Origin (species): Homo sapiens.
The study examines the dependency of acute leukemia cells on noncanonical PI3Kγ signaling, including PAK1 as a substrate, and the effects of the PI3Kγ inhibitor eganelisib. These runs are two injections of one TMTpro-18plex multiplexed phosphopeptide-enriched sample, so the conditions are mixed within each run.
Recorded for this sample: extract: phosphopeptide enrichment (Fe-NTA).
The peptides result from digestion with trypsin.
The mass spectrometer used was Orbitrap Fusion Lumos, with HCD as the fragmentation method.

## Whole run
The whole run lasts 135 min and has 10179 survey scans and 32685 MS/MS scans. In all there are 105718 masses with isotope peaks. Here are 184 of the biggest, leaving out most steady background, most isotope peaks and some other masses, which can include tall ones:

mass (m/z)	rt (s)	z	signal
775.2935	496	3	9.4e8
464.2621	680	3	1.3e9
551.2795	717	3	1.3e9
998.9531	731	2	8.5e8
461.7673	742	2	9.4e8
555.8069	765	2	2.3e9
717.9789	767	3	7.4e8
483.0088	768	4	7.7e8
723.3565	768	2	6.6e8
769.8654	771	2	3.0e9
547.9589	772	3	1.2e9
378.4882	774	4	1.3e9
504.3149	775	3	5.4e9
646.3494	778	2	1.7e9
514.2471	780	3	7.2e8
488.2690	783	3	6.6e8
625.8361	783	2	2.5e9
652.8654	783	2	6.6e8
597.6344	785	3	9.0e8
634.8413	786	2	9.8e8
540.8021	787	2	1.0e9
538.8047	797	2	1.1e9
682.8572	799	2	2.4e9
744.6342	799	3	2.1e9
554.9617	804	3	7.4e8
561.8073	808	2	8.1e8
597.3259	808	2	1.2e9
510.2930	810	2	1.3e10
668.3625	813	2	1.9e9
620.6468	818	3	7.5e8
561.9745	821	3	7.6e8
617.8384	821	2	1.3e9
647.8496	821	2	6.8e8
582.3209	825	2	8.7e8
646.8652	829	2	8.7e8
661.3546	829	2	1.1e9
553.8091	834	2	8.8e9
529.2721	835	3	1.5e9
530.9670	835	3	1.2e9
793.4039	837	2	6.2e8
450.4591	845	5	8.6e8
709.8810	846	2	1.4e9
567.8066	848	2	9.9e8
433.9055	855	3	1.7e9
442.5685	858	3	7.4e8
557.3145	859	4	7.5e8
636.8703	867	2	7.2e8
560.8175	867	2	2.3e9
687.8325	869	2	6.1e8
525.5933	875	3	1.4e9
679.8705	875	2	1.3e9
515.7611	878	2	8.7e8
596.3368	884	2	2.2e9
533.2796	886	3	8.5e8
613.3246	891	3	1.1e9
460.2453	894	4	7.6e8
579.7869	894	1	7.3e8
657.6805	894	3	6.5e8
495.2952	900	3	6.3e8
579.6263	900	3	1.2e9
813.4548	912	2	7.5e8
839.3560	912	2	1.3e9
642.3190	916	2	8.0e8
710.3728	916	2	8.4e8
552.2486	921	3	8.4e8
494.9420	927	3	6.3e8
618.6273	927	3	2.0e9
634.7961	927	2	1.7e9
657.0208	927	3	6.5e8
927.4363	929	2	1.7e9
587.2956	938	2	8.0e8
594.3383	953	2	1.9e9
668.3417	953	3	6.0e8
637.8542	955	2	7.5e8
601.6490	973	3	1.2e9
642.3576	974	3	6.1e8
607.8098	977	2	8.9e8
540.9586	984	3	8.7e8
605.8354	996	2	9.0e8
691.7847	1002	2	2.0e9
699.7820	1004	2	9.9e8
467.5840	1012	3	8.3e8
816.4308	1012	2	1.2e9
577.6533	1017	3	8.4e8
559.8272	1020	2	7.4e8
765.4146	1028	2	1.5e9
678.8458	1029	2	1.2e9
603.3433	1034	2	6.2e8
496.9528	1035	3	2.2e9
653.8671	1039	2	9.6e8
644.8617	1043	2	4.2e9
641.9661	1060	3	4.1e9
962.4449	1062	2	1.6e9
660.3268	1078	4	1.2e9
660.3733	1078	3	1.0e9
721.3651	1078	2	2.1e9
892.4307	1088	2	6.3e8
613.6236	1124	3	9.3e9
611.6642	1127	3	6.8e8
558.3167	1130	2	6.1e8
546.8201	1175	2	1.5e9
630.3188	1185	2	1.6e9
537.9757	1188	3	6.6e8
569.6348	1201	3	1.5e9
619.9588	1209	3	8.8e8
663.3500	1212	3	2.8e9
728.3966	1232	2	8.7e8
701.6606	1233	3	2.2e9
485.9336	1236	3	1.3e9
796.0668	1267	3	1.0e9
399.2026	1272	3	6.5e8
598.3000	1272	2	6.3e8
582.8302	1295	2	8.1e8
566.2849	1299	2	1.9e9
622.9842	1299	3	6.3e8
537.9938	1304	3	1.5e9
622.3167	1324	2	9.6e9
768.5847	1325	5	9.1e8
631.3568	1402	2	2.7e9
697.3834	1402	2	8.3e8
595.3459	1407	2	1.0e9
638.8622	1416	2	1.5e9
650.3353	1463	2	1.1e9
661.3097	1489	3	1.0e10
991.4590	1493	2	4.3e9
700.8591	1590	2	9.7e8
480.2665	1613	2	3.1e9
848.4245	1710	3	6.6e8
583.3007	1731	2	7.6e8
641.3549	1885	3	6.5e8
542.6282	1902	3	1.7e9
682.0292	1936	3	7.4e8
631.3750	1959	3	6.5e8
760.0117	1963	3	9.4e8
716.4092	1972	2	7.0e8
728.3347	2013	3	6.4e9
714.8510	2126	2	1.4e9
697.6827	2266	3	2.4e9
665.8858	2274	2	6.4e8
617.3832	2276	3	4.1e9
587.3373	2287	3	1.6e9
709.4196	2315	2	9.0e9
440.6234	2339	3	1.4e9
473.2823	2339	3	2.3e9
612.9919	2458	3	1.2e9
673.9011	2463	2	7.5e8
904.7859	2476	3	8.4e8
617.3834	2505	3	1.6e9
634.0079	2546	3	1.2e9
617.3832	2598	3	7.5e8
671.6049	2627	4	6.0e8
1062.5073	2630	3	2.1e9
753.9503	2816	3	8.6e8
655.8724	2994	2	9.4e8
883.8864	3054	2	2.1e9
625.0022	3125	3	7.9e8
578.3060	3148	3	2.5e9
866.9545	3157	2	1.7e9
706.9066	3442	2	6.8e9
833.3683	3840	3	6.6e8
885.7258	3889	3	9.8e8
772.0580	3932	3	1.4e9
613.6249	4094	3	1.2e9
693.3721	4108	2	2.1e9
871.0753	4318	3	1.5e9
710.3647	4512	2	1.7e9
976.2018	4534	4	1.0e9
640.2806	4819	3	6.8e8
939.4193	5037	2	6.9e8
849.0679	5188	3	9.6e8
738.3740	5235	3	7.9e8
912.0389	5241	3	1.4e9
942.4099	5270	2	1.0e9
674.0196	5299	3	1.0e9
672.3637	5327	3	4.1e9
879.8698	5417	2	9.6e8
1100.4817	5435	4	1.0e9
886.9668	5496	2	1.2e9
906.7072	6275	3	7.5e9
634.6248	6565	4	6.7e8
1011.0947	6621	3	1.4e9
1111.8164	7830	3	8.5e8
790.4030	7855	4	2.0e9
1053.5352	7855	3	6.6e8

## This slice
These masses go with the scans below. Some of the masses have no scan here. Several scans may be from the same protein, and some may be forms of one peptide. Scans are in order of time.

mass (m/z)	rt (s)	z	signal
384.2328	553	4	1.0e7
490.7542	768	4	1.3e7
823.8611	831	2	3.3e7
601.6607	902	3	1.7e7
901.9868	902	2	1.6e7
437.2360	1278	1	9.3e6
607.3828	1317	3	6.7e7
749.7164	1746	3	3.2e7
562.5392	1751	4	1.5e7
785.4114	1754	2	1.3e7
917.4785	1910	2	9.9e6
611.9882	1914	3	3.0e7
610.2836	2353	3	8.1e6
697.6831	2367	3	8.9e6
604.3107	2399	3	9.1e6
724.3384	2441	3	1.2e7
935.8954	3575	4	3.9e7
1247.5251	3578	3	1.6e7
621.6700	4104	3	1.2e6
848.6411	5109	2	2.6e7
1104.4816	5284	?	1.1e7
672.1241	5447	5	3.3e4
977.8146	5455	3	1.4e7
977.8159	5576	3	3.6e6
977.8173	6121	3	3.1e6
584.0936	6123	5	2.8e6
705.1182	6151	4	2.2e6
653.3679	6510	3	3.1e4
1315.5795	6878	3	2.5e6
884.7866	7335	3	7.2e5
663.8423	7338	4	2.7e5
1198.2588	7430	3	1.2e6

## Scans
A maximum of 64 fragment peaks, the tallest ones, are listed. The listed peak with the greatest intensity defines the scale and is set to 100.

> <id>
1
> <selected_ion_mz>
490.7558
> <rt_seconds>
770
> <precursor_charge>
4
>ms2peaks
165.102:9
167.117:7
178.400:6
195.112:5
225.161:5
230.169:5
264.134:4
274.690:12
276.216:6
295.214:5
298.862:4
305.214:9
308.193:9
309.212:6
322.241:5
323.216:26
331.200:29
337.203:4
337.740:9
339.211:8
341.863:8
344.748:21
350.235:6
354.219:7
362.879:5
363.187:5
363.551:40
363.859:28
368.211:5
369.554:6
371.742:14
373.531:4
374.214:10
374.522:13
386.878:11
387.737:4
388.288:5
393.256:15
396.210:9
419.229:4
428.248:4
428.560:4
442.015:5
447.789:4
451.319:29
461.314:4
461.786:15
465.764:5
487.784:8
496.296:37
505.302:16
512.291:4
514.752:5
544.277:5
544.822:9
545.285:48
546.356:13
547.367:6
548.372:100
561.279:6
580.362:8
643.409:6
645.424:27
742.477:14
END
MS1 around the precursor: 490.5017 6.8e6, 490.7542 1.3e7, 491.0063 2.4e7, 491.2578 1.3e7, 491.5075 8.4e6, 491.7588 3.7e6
Peptide candidates: no reliable match

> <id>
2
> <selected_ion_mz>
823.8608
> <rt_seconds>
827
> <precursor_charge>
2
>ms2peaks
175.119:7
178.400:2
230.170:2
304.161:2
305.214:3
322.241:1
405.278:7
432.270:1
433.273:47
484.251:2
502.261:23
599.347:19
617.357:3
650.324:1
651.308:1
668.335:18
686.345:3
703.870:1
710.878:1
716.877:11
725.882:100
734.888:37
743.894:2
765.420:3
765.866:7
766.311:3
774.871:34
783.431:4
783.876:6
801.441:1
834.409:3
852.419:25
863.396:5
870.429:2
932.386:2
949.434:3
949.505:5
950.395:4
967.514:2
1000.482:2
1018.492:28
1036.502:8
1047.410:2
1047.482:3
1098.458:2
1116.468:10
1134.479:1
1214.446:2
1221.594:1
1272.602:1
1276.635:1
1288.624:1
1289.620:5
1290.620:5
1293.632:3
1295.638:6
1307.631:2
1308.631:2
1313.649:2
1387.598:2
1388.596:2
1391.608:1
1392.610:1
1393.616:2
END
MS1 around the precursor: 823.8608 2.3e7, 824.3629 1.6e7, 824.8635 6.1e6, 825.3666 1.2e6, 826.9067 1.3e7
Peptide candidates: {"(tmtpro)-QPS(ph)PSPS(ph)PTER": "strong"}
Source protein: Protein PML (PML, P29590)
Peaks accounted for: 175.119 y1, 304.161 y2, 305.214 intact tag, 405.278 a1, 433.273 b1, 484.251 y4-H2O, 502.261 y4, 599.347 b3-H3PO4, 668.335 y6-H3PO4, 766.311 y6, 774.871 prec-H3PO4^2+, 783.431 b5-H3PO4, 852.419 y8-H3PO4, 863.396 b5-H2O, 932.386 y8-H2O, 950.395 y8, 1047.482 b7-H3PO4, 1116.468 y10-H3PO4, 1214.446 y10

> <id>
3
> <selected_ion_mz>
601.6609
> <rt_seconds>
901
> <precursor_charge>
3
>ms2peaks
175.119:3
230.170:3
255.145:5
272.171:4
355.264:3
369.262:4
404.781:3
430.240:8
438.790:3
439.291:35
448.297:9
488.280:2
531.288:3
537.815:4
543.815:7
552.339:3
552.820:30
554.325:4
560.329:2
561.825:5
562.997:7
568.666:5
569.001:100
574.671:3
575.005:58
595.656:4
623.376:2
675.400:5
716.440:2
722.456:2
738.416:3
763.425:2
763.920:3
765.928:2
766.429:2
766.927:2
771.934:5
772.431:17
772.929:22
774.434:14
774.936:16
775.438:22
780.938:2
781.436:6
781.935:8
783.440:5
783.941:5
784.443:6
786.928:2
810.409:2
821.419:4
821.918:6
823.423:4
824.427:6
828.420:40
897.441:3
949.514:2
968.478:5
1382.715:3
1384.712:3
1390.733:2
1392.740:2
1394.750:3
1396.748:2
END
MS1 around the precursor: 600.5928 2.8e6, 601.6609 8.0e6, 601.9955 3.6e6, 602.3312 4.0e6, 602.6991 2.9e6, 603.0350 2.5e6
Peptide candidates: {"(tmtpro)-K(tmtpro)AS(ph)PEAASTPR": "very strong"}
Source protein: Protein PML (PML, P29590)
Peaks accounted for: 175.119 y1, 255.145 y2-NH3, 272.171 y2, 369.262 b1^2+, 404.781 b2^2+, 439.291 b3-H3PO4^2+, 488.280 b3^2+, 531.288 y5, 552.339 b5-H3PO4^2+, 569.001 prec-H3PO4^3+, 595.656 prec-H2O^3+, 623.376 b7-H3PO4^2+, 810.409 y8-H2O, 828.420 y8, 897.441 y9-H3PO4, 968.478 y10-H3PO4

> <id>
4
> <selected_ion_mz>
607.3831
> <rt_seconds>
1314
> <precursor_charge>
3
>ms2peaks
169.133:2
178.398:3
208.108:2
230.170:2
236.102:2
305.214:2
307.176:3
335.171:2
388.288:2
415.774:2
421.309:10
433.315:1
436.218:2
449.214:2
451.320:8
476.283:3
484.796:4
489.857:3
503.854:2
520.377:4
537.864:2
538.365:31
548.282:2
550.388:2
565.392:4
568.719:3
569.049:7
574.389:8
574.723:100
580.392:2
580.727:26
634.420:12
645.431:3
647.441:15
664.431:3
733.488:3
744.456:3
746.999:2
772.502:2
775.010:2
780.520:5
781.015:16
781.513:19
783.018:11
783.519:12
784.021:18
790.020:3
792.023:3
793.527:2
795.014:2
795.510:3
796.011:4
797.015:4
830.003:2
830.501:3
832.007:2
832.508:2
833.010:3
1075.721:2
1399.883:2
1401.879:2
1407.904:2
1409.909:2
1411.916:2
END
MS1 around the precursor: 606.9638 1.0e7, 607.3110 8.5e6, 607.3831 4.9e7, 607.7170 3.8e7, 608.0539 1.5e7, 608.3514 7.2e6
Peptide candidates: {"(tmtpro)-RK(tmtpro)IS(ph)PVK(tmtpro)": "strong"}
Source protein: Tyrosyl-DNA phosphodiesterase 1 (TDP1, Q9NUW8)
Peaks accounted for: 305.214 intact tag, 433.315 a1, 451.320 y1, 503.854 b3^2+, 538.365 b4-H3PO4^2+, 550.388 y2, 574.723 prec-H3PO4^3+, 647.441 y3, 1075.721 b4-H3PO4

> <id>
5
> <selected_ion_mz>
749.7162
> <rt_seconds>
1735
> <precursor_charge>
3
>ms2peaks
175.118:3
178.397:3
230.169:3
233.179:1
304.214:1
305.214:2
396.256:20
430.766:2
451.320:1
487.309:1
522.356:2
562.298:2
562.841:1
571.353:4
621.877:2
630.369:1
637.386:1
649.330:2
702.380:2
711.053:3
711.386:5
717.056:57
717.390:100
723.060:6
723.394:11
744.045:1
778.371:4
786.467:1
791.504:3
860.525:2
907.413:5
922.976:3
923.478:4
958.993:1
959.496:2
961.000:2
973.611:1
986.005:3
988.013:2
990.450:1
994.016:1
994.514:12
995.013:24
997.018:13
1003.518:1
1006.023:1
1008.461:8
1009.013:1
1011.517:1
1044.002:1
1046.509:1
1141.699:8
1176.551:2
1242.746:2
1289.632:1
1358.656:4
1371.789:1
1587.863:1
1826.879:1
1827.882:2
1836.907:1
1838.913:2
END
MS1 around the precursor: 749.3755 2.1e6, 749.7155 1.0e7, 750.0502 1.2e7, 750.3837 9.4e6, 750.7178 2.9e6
Peptide candidates: {"(tmtpro)-PC(cam)SEETPAIS(ph)PSK(tmtpro)R": "very strong"}
Source protein: Isoform 2 of Deoxyuridine 5'-triphosphate nucleotidohydrolase, mitochondrial (DUT, P33316-2)
Peaks accounted for: 175.118 y1, 304.214 y2^2+, 305.214 intact tag, 396.256 y4^2+, 430.766 y5-H3PO4^2+, 487.309 y6-H3PO4^2+, 562.298 b2, 571.353 y8-H3PO4^2+, 621.877 y9-H3PO4^2+, 649.330 b3, 717.056 prec-H3PO4^3+, 717.390 prec-H3PO4^3+ iso1, 744.045 prec-NH3^3+, 778.371 b4, 791.504 y4, 860.525 y5-H3PO4, 907.413 b5, 973.611 y6-H3PO4, 990.450 b6-H2O, 1008.461 b6, 1141.699 y8-H3PO4, 1176.551 b8, 1242.746 y9-H3PO4, 1289.632 b9, 1358.656 b10-H3PO4, 1371.789 y10-H3PO4, 1587.863 y12-H3PO4

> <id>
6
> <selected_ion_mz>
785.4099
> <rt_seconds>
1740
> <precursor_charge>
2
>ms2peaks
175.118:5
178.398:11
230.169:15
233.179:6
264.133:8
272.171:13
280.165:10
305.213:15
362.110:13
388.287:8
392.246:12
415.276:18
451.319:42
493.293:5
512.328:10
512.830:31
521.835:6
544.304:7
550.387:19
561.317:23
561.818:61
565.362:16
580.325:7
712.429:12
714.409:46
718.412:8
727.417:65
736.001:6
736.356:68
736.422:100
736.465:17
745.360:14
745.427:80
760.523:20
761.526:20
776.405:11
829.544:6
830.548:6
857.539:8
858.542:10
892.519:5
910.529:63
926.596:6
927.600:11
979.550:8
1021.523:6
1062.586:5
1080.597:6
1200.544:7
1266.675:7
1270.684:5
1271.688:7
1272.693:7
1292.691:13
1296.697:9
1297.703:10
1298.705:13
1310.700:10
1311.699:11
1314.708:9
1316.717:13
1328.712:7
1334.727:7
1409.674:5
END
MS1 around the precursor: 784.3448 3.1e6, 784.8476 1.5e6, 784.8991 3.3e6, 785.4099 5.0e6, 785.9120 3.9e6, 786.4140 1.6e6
Peptide candidates: {"(tmtpro)-STS(ph)PTFNK(tmtpro)": "very strong"}
Source protein: Fanconi anemia group J protein (BRIP1, Q9BX63)
Peaks accounted for: 305.213 intact tag, 392.246 b1, 451.319 y1, 493.293 b2, 565.362 y2, 712.429 y3, 736.422 prec-H3PO4^2+, 776.405 prec-H2O^2+, 892.519 y5-H2O, 910.529 y5, 979.550 y6-H3PO4, 1021.523 b7-H3PO4, 1080.597 y7-H3PO4

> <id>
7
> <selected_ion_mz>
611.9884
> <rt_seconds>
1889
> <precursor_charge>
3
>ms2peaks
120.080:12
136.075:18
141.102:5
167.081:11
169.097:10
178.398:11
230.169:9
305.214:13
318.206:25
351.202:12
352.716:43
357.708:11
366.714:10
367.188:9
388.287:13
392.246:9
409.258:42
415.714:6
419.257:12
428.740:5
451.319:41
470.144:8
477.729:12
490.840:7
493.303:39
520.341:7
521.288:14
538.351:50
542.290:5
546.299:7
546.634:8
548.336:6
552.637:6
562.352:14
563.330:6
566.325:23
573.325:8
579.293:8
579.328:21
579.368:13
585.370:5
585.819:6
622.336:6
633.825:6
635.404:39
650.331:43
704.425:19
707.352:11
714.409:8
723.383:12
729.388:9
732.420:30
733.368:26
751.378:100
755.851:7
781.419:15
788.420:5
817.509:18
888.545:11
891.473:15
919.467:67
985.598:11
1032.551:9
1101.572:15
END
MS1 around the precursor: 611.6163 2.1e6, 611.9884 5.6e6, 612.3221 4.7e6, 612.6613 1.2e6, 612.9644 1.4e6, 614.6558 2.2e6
Peptide candidates: {"(tmtpro)-SEETPAIS(ph)PSK(tmtpro)": "very strong"}
Source protein: Isoform 2 of Deoxyuridine 5'-triphosphate nucleotidohydrolase, mitochondrial (DUT, P33316-2)
Peaks accounted for: 141.102 int(PA-CO), 169.097 int(PA), 305.214 intact tag, 318.206 y3^2+, 352.716 y4-H3PO4^2+, 392.246 b1, 409.258 y5-H3PO4^2+, 451.319 y1, 520.341 y2-H2O, 521.288 b2, 538.351 y2, 542.290 y7^2+, 579.328 prec-H3PO4^3+, 622.336 a3, 635.404 y3, 650.331 b3, 704.425 y4-H3PO4, 723.383 a4, 733.368 b4-H2O, 751.378 b4, 817.509 y5-H3PO4, 888.545 y6-H3PO4, 891.473 a6, 919.467 b6, 985.598 y7-H3PO4, 1032.551 b7, 1101.572 b8-H3PO4

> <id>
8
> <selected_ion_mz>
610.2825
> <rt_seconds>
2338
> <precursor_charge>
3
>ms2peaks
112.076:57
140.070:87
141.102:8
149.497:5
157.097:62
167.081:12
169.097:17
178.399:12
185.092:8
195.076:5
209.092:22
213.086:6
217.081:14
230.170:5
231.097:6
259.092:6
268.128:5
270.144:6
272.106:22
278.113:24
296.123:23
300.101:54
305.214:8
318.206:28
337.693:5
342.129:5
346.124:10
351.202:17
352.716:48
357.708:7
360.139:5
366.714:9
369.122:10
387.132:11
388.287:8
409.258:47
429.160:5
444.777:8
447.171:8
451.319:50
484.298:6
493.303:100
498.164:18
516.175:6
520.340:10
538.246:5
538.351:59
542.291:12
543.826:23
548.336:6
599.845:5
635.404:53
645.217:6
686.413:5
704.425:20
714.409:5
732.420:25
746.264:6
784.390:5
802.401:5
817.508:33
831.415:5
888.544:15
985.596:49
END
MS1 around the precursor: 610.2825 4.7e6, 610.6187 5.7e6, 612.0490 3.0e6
Against scan 7, this peptide measures about 5.12 Da lighter. Recurring here: scan 7's y1, y2, y3, y3^2+ and y7^2+. Shifted by that mass: that scan's b1 to 387.132 (b3 here), b2 to 516.175 (b4 here), b3 to 645.217 (b5 here), b4 to 746.264 (b6 here).
Peptide candidates: {"(ac)-PC(cam)SEETPAIS(ph)PSK(tmtpro)": "very strong"}
Source protein: Isoform 2 of Deoxyuridine 5'-triphosphate nucleotidohydrolase, mitochondrial (DUT, P33316-2)
Peaks accounted for: 112.076 a1, 140.070 b1, 141.102 int(PA-CO), 157.097 int(PS-CO), 167.081 int(PS-H2O), 169.097 int(PA), 185.092 int(PS), 213.086 int(ET-H2O), 217.081 int(SE), 231.097 int(ET), 259.092 int(EE), 270.144 int(TPA), 272.106 a2, 300.101 b2, 305.214 intact tag, 318.206 y3^2+, 342.129 int(EET-H2O), 346.124 int(SEE), 352.716 y4-H3PO4^2+, 360.139 int(EET), 369.122 b3-H2O, 387.132 b3, 409.258 y5-H3PO4^2+, 444.777 y6-H3PO4^2+, 447.171 int(SEET), 451.319 y1, 493.303 y7-H3PO4^2+, 498.164 b4-H2O, 516.175 b4, 520.340 y2-H2O, 538.351 y2, 542.291 y7^2+, 543.826 y8-H3PO4^2+, 635.404 y3, 645.217 b5, 704.425 y4-H3PO4, 746.264 b6, 784.390 y4-H2O, 802.401 y4, 817.508 y5-H3PO4, 888.544 y6-H3PO4, 985.596 y7-H3PO4

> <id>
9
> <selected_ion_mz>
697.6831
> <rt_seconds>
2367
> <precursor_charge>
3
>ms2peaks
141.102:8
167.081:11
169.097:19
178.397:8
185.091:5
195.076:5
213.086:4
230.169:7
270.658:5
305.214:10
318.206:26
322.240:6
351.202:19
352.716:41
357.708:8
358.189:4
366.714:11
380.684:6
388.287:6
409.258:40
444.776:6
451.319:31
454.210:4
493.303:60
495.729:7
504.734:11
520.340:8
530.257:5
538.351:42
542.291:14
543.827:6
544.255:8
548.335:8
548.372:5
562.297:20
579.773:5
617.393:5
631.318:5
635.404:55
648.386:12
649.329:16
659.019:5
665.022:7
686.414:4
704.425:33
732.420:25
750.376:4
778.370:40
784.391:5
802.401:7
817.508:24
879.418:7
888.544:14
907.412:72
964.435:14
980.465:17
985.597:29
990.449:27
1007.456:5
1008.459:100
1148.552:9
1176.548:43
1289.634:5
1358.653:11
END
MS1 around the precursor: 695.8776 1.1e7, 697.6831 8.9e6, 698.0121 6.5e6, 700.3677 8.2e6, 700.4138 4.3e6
Relative to scan 5, the neutral mass is about 156.10 Da lighter. Recurring here: that scan's b2, b3, b4, b5, b6, b8 and b9. Shifted by that mass, divided by the ion's charge: that scan's y4 to 635.404 (y3 here), y4^2+ to 318.206 (y3^2+ here).
Peptide candidates: {"(tmtpro)-PC(cam)SEETPAIS(ph)PSK(tmtpro)": "very strong"}
Source protein: Isoform 2 of Deoxyuridine 5'-triphosphate nucleotidohydrolase, mitochondrial (DUT, P33316-2)
Peaks accounted for: 141.102 int(PA-CO), 167.081 int(PS-H2O), 169.097 int(PA), 185.091 int(PS), 305.214 intact tag, 318.206 y3^2+, 352.716 y4-H3PO4^2+, 409.258 y5-H3PO4^2+, 444.776 y6-H3PO4^2+, 451.319 y1, 493.303 y7-H3PO4^2+, 520.340 y2-H2O, 538.351 y2, 542.291 y7^2+, 543.827 y8-H3PO4^2+, 562.297 b2, 617.393 y3-H2O, 631.318 b3-H2O, 635.404 y3, 649.329 b3, 665.022 prec-H3PO4^3+, 704.425 y4-H3PO4, 750.376 a4, 778.370 b4, 784.391 y4-H2O, 802.401 y4, 817.508 y5-H3PO4, 879.418 a5, 888.544 y6-H3PO4, 907.412 b5, 980.465 a6, 985.597 y7-H3PO4, 990.449 b6-H2O, 1008.459 b6, 1148.552 a8, 1176.548 b8, 1289.634 b9, 1358.653 b10-H3PO4

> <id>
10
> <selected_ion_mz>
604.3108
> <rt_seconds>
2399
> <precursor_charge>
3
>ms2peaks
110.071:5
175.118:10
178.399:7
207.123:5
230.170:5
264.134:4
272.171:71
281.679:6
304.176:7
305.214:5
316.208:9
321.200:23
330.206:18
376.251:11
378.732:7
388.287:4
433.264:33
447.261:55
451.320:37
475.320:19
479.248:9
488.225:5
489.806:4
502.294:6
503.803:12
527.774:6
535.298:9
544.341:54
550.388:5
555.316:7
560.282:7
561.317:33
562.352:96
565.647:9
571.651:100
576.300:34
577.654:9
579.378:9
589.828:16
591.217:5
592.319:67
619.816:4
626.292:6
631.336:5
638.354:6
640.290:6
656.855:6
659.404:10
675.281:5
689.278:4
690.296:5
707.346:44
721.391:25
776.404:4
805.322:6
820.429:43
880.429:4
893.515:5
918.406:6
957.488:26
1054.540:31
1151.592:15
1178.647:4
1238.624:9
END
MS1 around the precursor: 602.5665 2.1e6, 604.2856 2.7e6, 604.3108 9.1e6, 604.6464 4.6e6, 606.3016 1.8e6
Peptide candidates: {"(tmtpro)-AVSPPHLDGPPS(ph)PR": "very strong"}
Source protein: Protein PML (PML, P29590)
Peaks accounted for: 110.071 immonium H, 175.118 y1, 272.171 y2, 305.214 intact tag, 376.251 b1, 447.261 b6^2+, 475.320 b2, 479.248 y9-H3PO4^2+, 503.803 b7^2+, 527.774 y10-H3PO4^2+, 535.298 y5-H3PO4, 544.341 b3-H2O, 560.282 int(PPHLD), 561.317 b8^2+, 562.352 b3, 571.651 prec-H3PO4^3+, 576.300 y11-H3PO4^2+, 589.828 b9^2+, 592.319 y6-H3PO4, 619.816 y12-H3PO4^2+, 638.354 b10^2+, 659.404 b4, 690.296 y6, 707.346 y7-H3PO4, 721.391 b12-H3PO4^2+, 805.322 y7, 820.429 y8-H3PO4, 893.515 b6, 918.406 y8, 957.488 y9-H3PO4, 1054.540 y10-H3PO4, 1151.592 y11-H3PO4, 1178.647 b9, 1238.624 y12-H3PO4

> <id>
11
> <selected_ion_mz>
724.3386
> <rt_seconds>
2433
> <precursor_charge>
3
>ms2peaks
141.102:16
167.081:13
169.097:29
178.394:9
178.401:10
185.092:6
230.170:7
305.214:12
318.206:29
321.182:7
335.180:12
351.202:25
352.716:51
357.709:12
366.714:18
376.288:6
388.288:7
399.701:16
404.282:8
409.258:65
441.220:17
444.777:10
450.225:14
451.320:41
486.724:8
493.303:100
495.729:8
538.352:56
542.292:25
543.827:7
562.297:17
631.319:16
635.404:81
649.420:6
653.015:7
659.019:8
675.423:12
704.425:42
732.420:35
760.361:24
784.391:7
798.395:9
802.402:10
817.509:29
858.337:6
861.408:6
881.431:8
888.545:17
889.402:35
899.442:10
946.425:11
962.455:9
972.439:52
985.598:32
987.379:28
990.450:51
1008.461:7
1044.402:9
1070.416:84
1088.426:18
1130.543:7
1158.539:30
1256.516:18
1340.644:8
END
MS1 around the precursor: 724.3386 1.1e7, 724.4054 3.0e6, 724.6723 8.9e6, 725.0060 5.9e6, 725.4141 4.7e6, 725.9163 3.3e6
Relative to scan 9, this peptide measures about 79.97 Da heavier. The peaks in common include scan 9's b2, y1, y2, y3, y3^2+, y4 and y7^2+. Moved by the same mass: that scan's b4 to 858.337, b5 to 987.379, b6 to 1088.426, b8 to 1256.516.
Peptide candidates: {"(tmtpro)-PC(cam)S(ph)EETPAIS(ph)PSK(tmtpro)": "very strong"}
Source protein: Isoform 2 of Deoxyuridine 5'-triphosphate nucleotidohydrolase, mitochondrial (DUT, P33316-2)
Peaks accounted for: 141.102 int(PA-CO), 167.081 int(PS-H2O), 169.097 int(PA), 185.092 int(PS), 305.214 intact tag, 318.206 y3^2+, 352.716 y4-H3PO4^2+, 409.258 y5-H3PO4^2+, 444.777 y6-H3PO4^2+, 451.320 y1, 493.303 y7-H3PO4^2+, 538.352 y2, 542.292 y7^2+, 543.827 y8-H3PO4^2+, 562.297 b2, 631.319 b3-H3PO4, 635.404 y3, 704.425 y4-H3PO4, 760.361 b4-H3PO4, 784.391 y4-H2O, 802.402 y4, 817.509 y5-H3PO4, 858.337 b4, 888.545 y6-H3PO4, 889.402 b5-H3PO4, 985.598 y7-H3PO4, 987.379 b5, 990.450 b6-H3PO4, 1070.416 b6-H2O, 1088.426 b6, 1158.539 b8-H3PO4, 1256.516 b8

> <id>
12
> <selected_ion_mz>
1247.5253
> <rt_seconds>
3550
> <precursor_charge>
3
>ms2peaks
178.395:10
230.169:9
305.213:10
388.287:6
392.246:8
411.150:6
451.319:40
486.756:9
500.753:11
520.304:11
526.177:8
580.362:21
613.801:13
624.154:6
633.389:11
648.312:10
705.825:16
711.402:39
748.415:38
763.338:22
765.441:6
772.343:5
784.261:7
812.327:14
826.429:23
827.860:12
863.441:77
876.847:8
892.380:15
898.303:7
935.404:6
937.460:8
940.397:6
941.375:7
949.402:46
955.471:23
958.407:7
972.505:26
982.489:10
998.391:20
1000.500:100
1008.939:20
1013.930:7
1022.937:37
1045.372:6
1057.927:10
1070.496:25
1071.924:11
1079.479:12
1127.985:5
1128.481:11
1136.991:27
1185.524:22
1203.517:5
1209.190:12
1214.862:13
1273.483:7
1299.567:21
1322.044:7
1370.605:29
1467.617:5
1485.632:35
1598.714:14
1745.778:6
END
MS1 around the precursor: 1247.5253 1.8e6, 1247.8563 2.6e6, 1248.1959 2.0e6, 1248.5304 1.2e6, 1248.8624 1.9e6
Peptide candidates: {"(tmtpro)-SQLDDHPES(ph)DDEENFIDANDDEDMEK(tmtpro)": "very strong"}
Source protein: CCAAT/enhancer-binding protein zeta (CEBPZ, Q03701)
Peaks accounted for: 305.213 intact tag, 392.246 b1, 451.319 y1, 500.753 b6^2+, 520.304 b2, 580.362 y2, 613.801 b8^2+, 624.154 int(PES(ph)DD), 633.389 b3, 648.312 b9-H3PO4^2+, 705.825 b10-H3PO4^2+, 711.402 y3, 748.415 b4, 763.338 b11-H3PO4^2+, 812.327 b11^2+, 826.429 y4, 827.860 b12-H3PO4^2+, 863.441 b5, 876.847 b12^2+, 892.380 b13-H3PO4^2+, 937.460 y5-H2O, 941.375 b13^2+, 949.402 b14-H3PO4^2+, 955.471 y5, 972.505 a6, 982.489 b6-H2O, 998.391 b14^2+, 1000.500 b6, 1022.937 b15-H3PO4^2+, 1070.496 y6, 1071.924 b15^2+, 1079.479 b16-H3PO4^2+, 1136.991 b17-H3PO4^2+, 1185.524 y7, 1214.862 prec-H3PO4^3+, 1299.567 y8, 1322.044 y20-H3PO4^2+, 1370.605 y9, 1467.617 y10-H2O, 1485.632 y10, 1598.714 y11, 1745.778 y12

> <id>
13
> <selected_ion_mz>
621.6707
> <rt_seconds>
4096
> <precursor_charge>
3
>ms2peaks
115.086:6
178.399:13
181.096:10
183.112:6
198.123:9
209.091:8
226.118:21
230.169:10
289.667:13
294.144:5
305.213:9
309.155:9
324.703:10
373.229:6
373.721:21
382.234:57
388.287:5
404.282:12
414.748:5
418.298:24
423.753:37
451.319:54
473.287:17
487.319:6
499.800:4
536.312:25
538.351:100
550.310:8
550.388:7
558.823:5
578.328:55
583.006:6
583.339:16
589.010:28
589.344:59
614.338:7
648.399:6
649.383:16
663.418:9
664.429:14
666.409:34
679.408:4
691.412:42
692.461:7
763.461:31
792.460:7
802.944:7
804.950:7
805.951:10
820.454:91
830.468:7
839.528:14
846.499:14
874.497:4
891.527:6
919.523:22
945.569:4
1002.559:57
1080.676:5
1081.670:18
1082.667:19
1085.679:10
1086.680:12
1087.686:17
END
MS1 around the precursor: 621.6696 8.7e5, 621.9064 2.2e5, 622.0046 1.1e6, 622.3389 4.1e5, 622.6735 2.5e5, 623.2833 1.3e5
Peptide candidates: {"(tmtpro)-LC(cam)IEVT(ph)PQSK(tmtpro)": "very strong"}
Source protein: ATP-binding cassette sub-family E member 1 (ABCE1, P61221)
Peaks accounted for: 198.123 int(PQ-CO), 226.118 int(PQ), 305.213 intact tag, 324.703 y3-H2O^2+, 373.229 y4-H2O^2+, 373.721 y4-NH3^2+, 382.234 y4^2+, 418.298 b1, 423.753 y5-H3PO4^2+, 451.319 y1, 473.287 y6-H3PO4^2+, 538.351 y2, 578.328 b2, 589.010 prec-H3PO4^3+, 589.344 prec-H3PO4^3+ iso1, 648.399 y3-H2O, 649.383 y3-NH3, 663.418 a3, 666.409 y3, 691.412 b3, 763.461 y4, 792.460 a4, 820.454 b4, 846.499 y5-H3PO4, 891.527 a5, 919.523 b5, 945.569 y6-H3PO4, 1002.559 b6-H3PO4

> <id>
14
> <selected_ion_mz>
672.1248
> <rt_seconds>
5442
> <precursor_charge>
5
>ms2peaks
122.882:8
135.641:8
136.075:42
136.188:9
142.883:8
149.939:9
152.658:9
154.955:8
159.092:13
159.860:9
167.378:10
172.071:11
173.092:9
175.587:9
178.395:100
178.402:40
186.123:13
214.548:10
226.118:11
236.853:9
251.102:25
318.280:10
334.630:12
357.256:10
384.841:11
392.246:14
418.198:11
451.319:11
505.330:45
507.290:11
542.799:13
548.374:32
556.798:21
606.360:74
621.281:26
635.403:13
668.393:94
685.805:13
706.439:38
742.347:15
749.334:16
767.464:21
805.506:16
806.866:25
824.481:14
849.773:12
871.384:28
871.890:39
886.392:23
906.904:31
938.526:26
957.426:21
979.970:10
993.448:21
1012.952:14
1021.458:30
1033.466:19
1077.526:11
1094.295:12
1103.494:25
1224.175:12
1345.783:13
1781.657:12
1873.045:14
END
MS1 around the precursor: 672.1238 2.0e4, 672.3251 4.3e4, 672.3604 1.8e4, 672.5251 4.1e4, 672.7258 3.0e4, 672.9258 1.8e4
Peptide candidates: {"(tmtpro)-SIYVGNVDYGATAEELEAHFHGC(cam)GSVNR": "very strong"}
Source protein: Polyadenylate-binding protein 2 (PABPN1, Q86U42) (or a close relative)
Peaks accounted for: 136.075 immonium Y, 392.246 b1, 505.330 b2, 621.281 y11^2+, 668.393 b3, 685.805 y12^2+, 742.347 y13^2+, 749.334 y7, 767.464 b4, 806.866 y14^2+, 824.481 b5, 871.384 y15^2+, 871.890 y15^2+ iso1, 886.392 y8, 906.904 y16^2+, 938.526 b6, 957.426 y17^2+, 1012.952 y19-NH3^2+, 1021.458 y19^2+, 1033.466 y9

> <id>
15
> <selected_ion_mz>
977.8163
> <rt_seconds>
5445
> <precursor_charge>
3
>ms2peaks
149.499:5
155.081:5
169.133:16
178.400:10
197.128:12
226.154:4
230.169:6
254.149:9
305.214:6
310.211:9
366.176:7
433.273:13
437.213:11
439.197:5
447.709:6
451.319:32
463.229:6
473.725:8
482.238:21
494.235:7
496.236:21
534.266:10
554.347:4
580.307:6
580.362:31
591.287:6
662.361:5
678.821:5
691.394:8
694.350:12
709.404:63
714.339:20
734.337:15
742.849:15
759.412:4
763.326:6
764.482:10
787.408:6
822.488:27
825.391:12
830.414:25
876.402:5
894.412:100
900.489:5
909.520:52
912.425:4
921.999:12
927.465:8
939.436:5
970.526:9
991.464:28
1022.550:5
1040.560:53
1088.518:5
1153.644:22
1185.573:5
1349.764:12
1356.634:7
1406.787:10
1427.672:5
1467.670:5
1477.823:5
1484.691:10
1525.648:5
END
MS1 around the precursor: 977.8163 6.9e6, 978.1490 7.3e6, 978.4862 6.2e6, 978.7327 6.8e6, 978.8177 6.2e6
Peptide candidates: {"(tmtpro)-QM(ox)NMS(ph)PPPGNAGPVIMSIEEK(tmtpro)": "very strong"}
Source protein: Polyadenylate-binding protein 2 (PABPN1, Q86U42) (or a close relative)
Peaks accounted for: 155.081 int(PG), 169.133 int(PV-CO), 197.128 int(PV), 254.149 int(GPV), 305.214 intact tag, 310.211 int(PVI), 366.176 int(PPGN), 433.273 b1, 437.213 int(PPGNA), 451.319 y1, 463.229 int(PPPGN), 494.235 int(PPGNAG), 534.266 int(PPPGNA), 580.307 b2, 580.362 y2, 691.394 y3-H2O, 694.350 b3, 709.404 y3, 822.488 y4, 825.391 b4, 894.412 b5-H3PO4, 909.520 y5, 921.999 y15^2+, 970.526 y16^2+, 991.464 b6-H3PO4, 1022.550 y6-H2O, 1040.560 y6, 1088.518 b7-H3PO4, 1153.644 y7, 1185.573 b8-H3PO4, 1349.764 y9, 1356.634 b10-H3PO4, 1406.787 y10, 1427.672 b11-H3PO4, 1477.823 y11, 1484.691 b12-H3PO4, 1525.648 b11

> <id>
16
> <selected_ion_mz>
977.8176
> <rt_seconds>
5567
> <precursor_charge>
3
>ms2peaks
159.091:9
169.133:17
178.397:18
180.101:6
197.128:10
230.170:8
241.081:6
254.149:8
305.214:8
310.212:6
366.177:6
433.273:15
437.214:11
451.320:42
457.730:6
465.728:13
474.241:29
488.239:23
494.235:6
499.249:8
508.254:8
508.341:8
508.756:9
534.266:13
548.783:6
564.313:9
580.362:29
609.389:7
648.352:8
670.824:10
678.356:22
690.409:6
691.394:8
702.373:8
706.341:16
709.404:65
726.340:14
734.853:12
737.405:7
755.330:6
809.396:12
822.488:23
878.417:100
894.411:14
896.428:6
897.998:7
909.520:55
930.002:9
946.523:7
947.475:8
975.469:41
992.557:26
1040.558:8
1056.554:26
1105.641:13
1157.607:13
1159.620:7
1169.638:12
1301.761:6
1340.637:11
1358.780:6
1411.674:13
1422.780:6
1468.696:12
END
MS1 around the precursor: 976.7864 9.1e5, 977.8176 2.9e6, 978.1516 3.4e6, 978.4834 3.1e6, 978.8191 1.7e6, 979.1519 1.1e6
The same precursor as scan 15, but 2 min later. A modification may sit on another residue here, which would move the fragments between the two sites. Recurring here: scan 15's b1, y1, y2, y3, y4 and y5.
Peptide candidates: {"(tmtpro)-QMNMS(ph)PPPGNAGPVIM(ox)SIEEK(tmtpro)": "very strong"}
Source protein: Polyadenylate-binding protein 2 (PABPN1, Q86U42) (or a close relative)
Peaks accounted for: 169.133 int(PV-CO), 197.128 int(PV), 254.149 int(GPV), 305.214 intact tag, 310.212 int(PVI), 366.177 int(PPGN), 433.273 b1, 437.214 int(PPGNA), 451.320 y1, 494.235 int(PPGNAG), 534.266 int(PPPGNA), 564.313 b2, 580.362 y2, 678.356 b3, 691.394 y3-H2O, 709.404 y3, 809.396 b4, 822.488 y4, 878.417 b5-H3PO4, 897.998 y15-CH4SO^2+, 909.520 y5, 930.002 y15^2+, 975.469 b6-H3PO4, 992.557 y6-CH4SO, 1056.554 y6, 1105.641 y7-CH4SO, 1169.638 y7, 1301.761 y9-CH4SO, 1340.637 b10-H3PO4, 1358.780 y10-CH4SO, 1411.674 b11-H3PO4, 1422.780 y10, 1468.696 b12-H3PO4

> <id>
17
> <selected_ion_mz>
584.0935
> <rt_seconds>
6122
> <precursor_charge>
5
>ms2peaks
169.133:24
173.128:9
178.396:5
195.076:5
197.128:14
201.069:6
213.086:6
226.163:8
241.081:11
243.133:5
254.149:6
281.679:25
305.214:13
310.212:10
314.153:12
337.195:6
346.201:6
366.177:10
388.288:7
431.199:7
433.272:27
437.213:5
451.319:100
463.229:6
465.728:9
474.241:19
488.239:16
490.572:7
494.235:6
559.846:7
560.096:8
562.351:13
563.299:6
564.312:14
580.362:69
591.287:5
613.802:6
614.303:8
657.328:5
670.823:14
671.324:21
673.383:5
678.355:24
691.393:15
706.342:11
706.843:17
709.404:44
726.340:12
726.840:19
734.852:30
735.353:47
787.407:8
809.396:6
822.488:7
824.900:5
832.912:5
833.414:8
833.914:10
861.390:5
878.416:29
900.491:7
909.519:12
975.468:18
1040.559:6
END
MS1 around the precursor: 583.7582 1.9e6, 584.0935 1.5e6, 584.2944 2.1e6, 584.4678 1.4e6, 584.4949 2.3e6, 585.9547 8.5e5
Peptide candidates: {"(tmtpro)-QMNMS(ph)PPPGNAGPVIMSIEEK(tmtpro) picked at isotope +1": "very strong"}
Source protein: Polyadenylate-binding protein 2 (PABPN1, Q86U42) (or a close relative)
Peaks accounted for: 169.133 int(PV-CO), 197.128 int(PV), 226.163 y1^2+, 243.133 int(IE), 254.149 int(GPV), 281.679 y2-H2O^2+, 305.214 intact tag, 310.212 int(PVI), 346.201 y3-H2O^2+, 366.177 int(PPGN), 433.272 b1, 437.213 int(PPGNA), 451.319 y1, 463.229 int(PPPGN), 494.235 int(PPGNAG), 562.351 y2-H2O, 564.312 b2, 580.362 y2, 678.355 b3, 691.393 y3-H2O, 709.404 y3, 809.396 b4, 822.488 y4, 878.416 b5-H3PO4, 909.519 y5, 975.468 b6-H3PO4, 1040.559 y6

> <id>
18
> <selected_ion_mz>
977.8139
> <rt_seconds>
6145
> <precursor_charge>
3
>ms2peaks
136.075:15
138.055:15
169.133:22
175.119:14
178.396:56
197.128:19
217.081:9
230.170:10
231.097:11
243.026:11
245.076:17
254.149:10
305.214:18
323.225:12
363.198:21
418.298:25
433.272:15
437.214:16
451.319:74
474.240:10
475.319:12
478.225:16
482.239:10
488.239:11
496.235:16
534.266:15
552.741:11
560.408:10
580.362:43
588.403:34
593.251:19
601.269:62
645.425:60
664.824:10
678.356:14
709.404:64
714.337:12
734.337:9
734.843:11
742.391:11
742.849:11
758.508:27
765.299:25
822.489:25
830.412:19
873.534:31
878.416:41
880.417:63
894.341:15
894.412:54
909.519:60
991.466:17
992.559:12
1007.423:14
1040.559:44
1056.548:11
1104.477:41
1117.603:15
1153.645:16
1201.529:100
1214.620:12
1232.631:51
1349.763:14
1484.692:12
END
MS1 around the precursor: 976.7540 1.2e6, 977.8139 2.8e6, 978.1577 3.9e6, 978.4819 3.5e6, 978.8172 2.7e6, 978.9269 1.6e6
Same precursor as scan 15, but 12 min later. A modification may sit on another residue here, which would move the fragments between the two sites. Recurring here: that scan's y1, y2, y3, y4, y5, y6, y7 and y9.
Peptide candidates: {"(tmtpro)-QMNM(ox)S(ph)PPPGNAGPVIMSIEEK(tmtpro)": "very strong"}
Source protein: Polyadenylate-binding protein 2 (PABPN1, Q86U42) (or a close relative)
Peaks accounted for: 254.149 int(GPV), 305.214 intact tag, 433.272 b1, 437.214 int(PPGNA), 451.319 y1, 534.266 int(PPPGNA), 580.362 y2, 678.356 b3, 709.404 y3, 822.489 y4, 894.412 b5-H3PO4, 909.519 y5, 991.466 b6-H3PO4, 1040.559 y6, 1153.645 y7, 1349.763 y9, 1484.692 b12-H3PO4

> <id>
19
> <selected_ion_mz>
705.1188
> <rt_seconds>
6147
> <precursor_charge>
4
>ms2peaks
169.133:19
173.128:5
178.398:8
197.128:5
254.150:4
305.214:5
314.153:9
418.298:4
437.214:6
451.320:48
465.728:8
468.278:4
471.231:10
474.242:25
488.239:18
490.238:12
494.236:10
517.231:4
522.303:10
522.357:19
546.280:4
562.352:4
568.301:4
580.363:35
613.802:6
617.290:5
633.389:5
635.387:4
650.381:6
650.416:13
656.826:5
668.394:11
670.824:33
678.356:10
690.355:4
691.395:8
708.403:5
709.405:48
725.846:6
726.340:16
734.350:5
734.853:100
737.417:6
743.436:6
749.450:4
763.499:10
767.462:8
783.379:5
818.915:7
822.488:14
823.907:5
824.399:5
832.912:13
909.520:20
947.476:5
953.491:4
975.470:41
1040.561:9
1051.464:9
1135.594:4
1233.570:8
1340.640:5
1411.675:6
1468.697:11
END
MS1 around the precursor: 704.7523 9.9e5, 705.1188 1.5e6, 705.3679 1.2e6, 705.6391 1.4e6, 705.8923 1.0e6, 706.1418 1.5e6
Against scan 18, the neutral mass is about 113.97 Da lighter. Recurring here: that scan's b3, y1, y2, y3, y4, y5 and y6.
Peptide candidates: {"(tmtpro)-QMNMS(-h2o)PPPGNAGPVIMSIEEK(tmtpro)": "moderate"}
Source protein: Polyadenylate-binding protein 2 (PABPN1, Q86U42) (or a close relative), if the peptide is right
Peaks accounted for: 254.150 int(GPV), 305.214 intact tag, 437.214 int(PPGNA), 451.320 y1, 494.236 int(PPGNAG), 562.352 y2-H2O, 580.363 y2, 678.356 b3, 691.395 y3-H2O, 709.405 y3, 822.488 y4, 909.520 y5, 947.476 a6, 975.470 b6, 1040.561 y6, 1340.640 b10, 1411.675 b11, 1468.697 b12

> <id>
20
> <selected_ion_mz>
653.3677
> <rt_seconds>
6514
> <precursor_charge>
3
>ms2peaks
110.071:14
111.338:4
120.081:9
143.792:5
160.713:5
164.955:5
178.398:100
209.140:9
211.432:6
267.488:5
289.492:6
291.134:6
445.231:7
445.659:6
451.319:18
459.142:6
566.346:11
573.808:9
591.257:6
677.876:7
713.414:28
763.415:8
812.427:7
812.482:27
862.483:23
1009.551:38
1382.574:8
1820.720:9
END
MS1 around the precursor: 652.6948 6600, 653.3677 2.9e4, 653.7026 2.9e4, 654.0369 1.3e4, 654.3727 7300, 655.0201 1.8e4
Peptide candidates: {"(tmtpro)-IEDTVFHVFDK(tmtpro)": "very strong"}
Source protein: Exosome complex exonuclease RRP44 (DIS3, Q9Y2L1)
Peaks accounted for: 110.071 immonium H, 120.081 immonium F, 451.319 y1, 566.346 y2, 573.808 b7^2+, 713.414 y3, 763.415 b4, 812.482 y4, 862.483 b5, 1009.551 b6

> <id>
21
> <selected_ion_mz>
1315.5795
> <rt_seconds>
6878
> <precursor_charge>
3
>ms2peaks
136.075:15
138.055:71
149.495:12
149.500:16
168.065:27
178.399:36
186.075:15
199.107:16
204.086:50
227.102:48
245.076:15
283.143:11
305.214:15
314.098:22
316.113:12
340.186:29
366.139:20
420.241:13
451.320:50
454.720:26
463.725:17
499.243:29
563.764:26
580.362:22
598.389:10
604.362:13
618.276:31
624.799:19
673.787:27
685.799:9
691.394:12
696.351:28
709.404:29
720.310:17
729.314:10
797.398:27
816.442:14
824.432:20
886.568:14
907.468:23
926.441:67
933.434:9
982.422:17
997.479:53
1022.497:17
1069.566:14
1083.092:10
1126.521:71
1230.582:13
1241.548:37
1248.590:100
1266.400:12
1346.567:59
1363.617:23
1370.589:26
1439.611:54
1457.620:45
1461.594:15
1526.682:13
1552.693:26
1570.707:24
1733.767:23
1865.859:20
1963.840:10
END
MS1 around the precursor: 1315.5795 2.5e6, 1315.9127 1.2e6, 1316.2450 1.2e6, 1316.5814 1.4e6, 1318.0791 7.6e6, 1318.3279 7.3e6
Peptide candidates: {"(tmtpro)-DFETEAEDESIYFTPELYDPEDT(ph)DEEK(tmtpro)": "very strong"}
Source protein: Fanconi anemia group J protein (BRIP1, Q9BX63)
Peaks accounted for: 136.075 immonium Y, 199.107 int(TP), 227.102 int(PE), 245.076 int(ED), 305.214 intact tag, 316.113 int(AED), 340.186 int(PEL), 420.241 b1, 451.320 y1, 580.362 y2, 618.276 int(PELYD), 624.799 y8-H3PO4^2+, 673.787 y8^2+, 691.394 y3-H2O, 696.351 b3, 709.404 y3, 797.398 b4, 824.432 y4, 907.468 y5-H3PO4, 926.441 b5, 933.434 y13-H3PO4^2+, 982.422 y13^2+, 997.479 b6, 1022.497 y6-H3PO4, 1126.521 b7, 1241.548 b8, 1248.590 y8-H3PO4, 1346.567 y8, 1363.617 y9-H3PO4, 1370.589 b9, 1439.611 b10-H2O, 1457.620 b10, 1461.594 y9, 1526.682 y10-H3PO4, 1552.693 b11-H2O, 1570.707 b11, 1733.767 b12, 1865.859 y13-H3PO4, 1963.840 y13

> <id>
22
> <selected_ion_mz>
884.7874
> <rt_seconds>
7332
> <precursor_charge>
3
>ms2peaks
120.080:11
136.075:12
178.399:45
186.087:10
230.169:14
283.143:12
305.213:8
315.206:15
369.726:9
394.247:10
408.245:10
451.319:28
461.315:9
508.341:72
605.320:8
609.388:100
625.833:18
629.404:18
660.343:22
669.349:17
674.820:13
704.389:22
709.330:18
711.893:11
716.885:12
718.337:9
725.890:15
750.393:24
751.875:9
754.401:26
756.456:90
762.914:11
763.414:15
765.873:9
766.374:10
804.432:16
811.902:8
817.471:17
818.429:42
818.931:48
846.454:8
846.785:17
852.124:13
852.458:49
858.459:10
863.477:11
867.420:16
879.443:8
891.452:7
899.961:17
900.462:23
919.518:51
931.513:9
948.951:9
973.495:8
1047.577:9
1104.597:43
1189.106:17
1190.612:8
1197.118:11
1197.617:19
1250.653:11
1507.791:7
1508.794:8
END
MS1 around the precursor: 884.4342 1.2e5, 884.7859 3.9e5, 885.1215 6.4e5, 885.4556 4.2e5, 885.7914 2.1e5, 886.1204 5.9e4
Peptide candidates: {"(tmtpro)-RVS(ph)WSSFNSLGQYFTGK(tmtpro)": "very strong"}
Source protein: Fanconi anemia group J protein (BRIP1, Q9BX63)
Peaks accounted for: 120.080 immonium F, 136.075 immonium Y, 186.087 int(GQ), 305.213 intact tag, 315.206 b3-H3PO4^2+, 369.726 y4-H2O^2+, 408.245 b4-H3PO4^2+, 451.319 y1, 461.315 b1, 508.341 y2, 609.388 y3, 625.833 b8-H3PO4^2+, 629.404 b3-H3PO4, 669.349 b9-H3PO4^2+, 674.820 b8^2+, 709.330 b9-H2O^2+, 718.337 b9^2+, 725.890 b10-H3PO4^2+, 754.401 b11-H3PO4^2+, 756.456 y4, 765.873 b10-H2O^2+, 766.374 b10-H2O^2+ iso1, 818.429 b12-H3PO4^2+, 818.931 b12-H3PO4^2+ iso1, 852.124 prec-H3PO4^3+, 867.420 b12^2+, 899.961 b13-H3PO4^2+, 900.462 b13-H3PO4^2+ iso1, 919.518 y5, 948.951 b13^2+, 973.495 b14-H3PO4^2+, 1047.577 y6, 1104.597 y7, 1250.653 b8-H3PO4, 1507.791 b11-H3PO4, 1508.794 b11-H3PO4 iso1

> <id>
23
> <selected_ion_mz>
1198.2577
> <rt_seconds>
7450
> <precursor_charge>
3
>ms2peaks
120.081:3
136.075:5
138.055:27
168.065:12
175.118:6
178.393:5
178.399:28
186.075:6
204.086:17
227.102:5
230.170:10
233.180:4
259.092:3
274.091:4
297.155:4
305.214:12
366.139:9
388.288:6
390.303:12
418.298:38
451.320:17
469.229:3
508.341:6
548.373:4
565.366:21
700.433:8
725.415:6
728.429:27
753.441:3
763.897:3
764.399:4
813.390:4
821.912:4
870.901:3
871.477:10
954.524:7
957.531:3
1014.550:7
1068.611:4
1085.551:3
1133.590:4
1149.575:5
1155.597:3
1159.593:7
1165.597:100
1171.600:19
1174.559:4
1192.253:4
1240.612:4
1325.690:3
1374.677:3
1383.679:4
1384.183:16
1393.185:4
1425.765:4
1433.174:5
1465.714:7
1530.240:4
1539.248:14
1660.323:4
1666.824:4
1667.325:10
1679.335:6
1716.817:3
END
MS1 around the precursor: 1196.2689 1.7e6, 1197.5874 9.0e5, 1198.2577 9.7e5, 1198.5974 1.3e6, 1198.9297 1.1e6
Peptide candidates: {"(tmtpro)-IFYPEIEEVQALDDTERGS(ph)GGFGSTGK(tmtpro) picked at isotope +2": "moderate", "(tmtpro)-IFYPEIEEVQALDDT(ph)ERGSGGFGSTGK(tmtpro) picked at isotope +2": "very weak"}
Positional isomers that this scan does not fully resolve.
Source protein: Isoform 2 of Deoxyuridine 5'-triphosphate nucleotidohydrolase, mitochondrial (DUT, P33316-2) (or a close relative)
Peaks accounted for (top candidate): 120.081 immonium F, 136.075 immonium Y, 305.214 intact tag, 390.303 a1, 418.298 b1, 451.320 y1, 469.229 int(PEIE), 508.341 y2, 565.366 b2, 700.433 a3, 728.429 b3, 753.441 y5, 763.897 y13-H3PO4^2+, 764.399 y13-H3PO4^2+ iso1, 954.524 b5, 957.531 y7, 1014.550 y8, 1325.690 b8

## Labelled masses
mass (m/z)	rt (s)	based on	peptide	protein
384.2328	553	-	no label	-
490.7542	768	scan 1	no label	-
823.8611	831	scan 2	(tmtpro)-QPS(ph)PSPS(ph)PTER	PML
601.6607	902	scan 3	(tmtpro)-K(tmtpro)AS(ph)PEAASTPR	PML
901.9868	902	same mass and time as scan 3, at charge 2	(tmtpro)-K(tmtpro)AS(ph)PEAASTPR	PML
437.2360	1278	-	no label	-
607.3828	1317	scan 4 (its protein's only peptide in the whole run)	(tmtpro)-RK(tmtpro)IS(ph)PVK(tmtpro)	TDP1 (rests on one peptide)
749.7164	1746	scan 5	(tmtpro)-PC(cam)SEETPAIS(ph)PSK(tmtpro)R	DUT
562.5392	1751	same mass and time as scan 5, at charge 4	(tmtpro)-PC(cam)SEETPAIS(ph)PSK(tmtpro)R	DUT
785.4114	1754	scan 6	(tmtpro)-STS(ph)PTFNK(tmtpro)	BRIP1
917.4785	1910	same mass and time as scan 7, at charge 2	(tmtpro)-SEETPAIS(ph)PSK(tmtpro)	DUT
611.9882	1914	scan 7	(tmtpro)-SEETPAIS(ph)PSK(tmtpro)	DUT
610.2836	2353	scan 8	(ac)-PC(cam)SEETPAIS(ph)PSK(tmtpro)	DUT
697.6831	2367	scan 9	(tmtpro)-PC(cam)SEETPAIS(ph)PSK(tmtpro)	DUT
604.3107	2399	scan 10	(tmtpro)-AVSPPHLDGPPS(ph)PR	PML
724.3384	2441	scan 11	(tmtpro)-PC(cam)S(ph)EETPAIS(ph)PSK(tmtpro)	DUT
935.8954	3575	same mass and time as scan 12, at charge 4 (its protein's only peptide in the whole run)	(tmtpro)-SQLDDHPES(ph)DDEENFIDANDDEDMEK(tmtpro)	CEBPZ (rests on one peptide)
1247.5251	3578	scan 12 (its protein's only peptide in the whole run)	(tmtpro)-SQLDDHPES(ph)DDEENFIDANDDEDMEK(tmtpro)	CEBPZ (rests on one peptide)
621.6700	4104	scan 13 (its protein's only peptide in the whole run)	(tmtpro)-LC(cam)IEVT(ph)PQSK(tmtpro)	ABCE1 (rests on one peptide)
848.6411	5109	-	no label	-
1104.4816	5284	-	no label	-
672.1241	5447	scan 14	(tmtpro)-SIYVGNVDYGATAEELEAHFHGC(cam)GSVNR	PABPN1 (or a close relative)
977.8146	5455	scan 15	(tmtpro)-QM(ox)NMS(ph)PPPGNAGPVIMSIEEK(tmtpro)	PABPN1 (or a close relative)
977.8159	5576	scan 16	(tmtpro)-QMNMS(ph)PPPGNAGPVIM(ox)SIEEK(tmtpro)	PABPN1 (or a close relative)
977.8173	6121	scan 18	(tmtpro)-QMNM(ox)S(ph)PPPGNAGPVIMSIEEK(tmtpro)	PABPN1 (or a close relative)
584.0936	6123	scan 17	(tmtpro)-QMNMS(ph)PPPGNAGPVIMSIEEK(tmtpro) picked at isotope +1	PABPN1 (or a close relative)
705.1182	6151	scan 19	(tmtpro)-QMNMS(-h2o)PPPGNAGPVIMSIEEK(tmtpro) (uncertain)	PABPN1 (or a close relative), if the peptide is right
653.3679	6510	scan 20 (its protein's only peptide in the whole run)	(tmtpro)-IEDTVFHVFDK(tmtpro)	DIS3 (rests on one peptide)
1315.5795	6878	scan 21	(tmtpro)-DFETEAEDESIYFTPELYDPEDT(ph)DEEK(tmtpro)	BRIP1
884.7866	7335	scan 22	(tmtpro)-RVS(ph)WSSFNSLGQYFTGK(tmtpro)	BRIP1
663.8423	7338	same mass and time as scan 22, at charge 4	(tmtpro)-RVS(ph)WSSFNSLGQYFTGK(tmtpro)	BRIP1
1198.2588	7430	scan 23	(tmtpro)-IFYPEIEEVQALDDTERGS(ph)GGFGSTGK(tmtpro) picked at isotope +2 (site uncertain)	DUT (or a close relative)

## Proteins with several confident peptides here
- Scans 2, 3 and 10: 3 peptides of Protein PML (PML, P29590). These scans cover residues 34-44, 401-411 and 516-529 of its 882 residues.
- Scans 5, 7, 8, 9, 11 and 23: 4 peptides of Isoform 2 of Deoxyuridine 5'-triphosphate nucleotidohydrolase, mitochondrial (DUT, P33316-2). These scans cover residues 2-15 and 137-163 of its 164 residues. 1 of the peptides could also come from a close relative.
- Scans 6, 21 and 22: 3 peptides of Fanconi anemia group J protein (BRIP1, Q9BX63). These scans cover residues 988-995, 999-1015 and 1120-1146 of its 1249 residues.
- Scans 14, 15, 16, 17 and 18: 2 peptides of Polyadenylate-binding protein 2 (PABPN1, Q86U42). These scans cover residues 146-166 and 173-200 of its 306 residues. Each could also come from a close relative. Scan 19 may belong here too.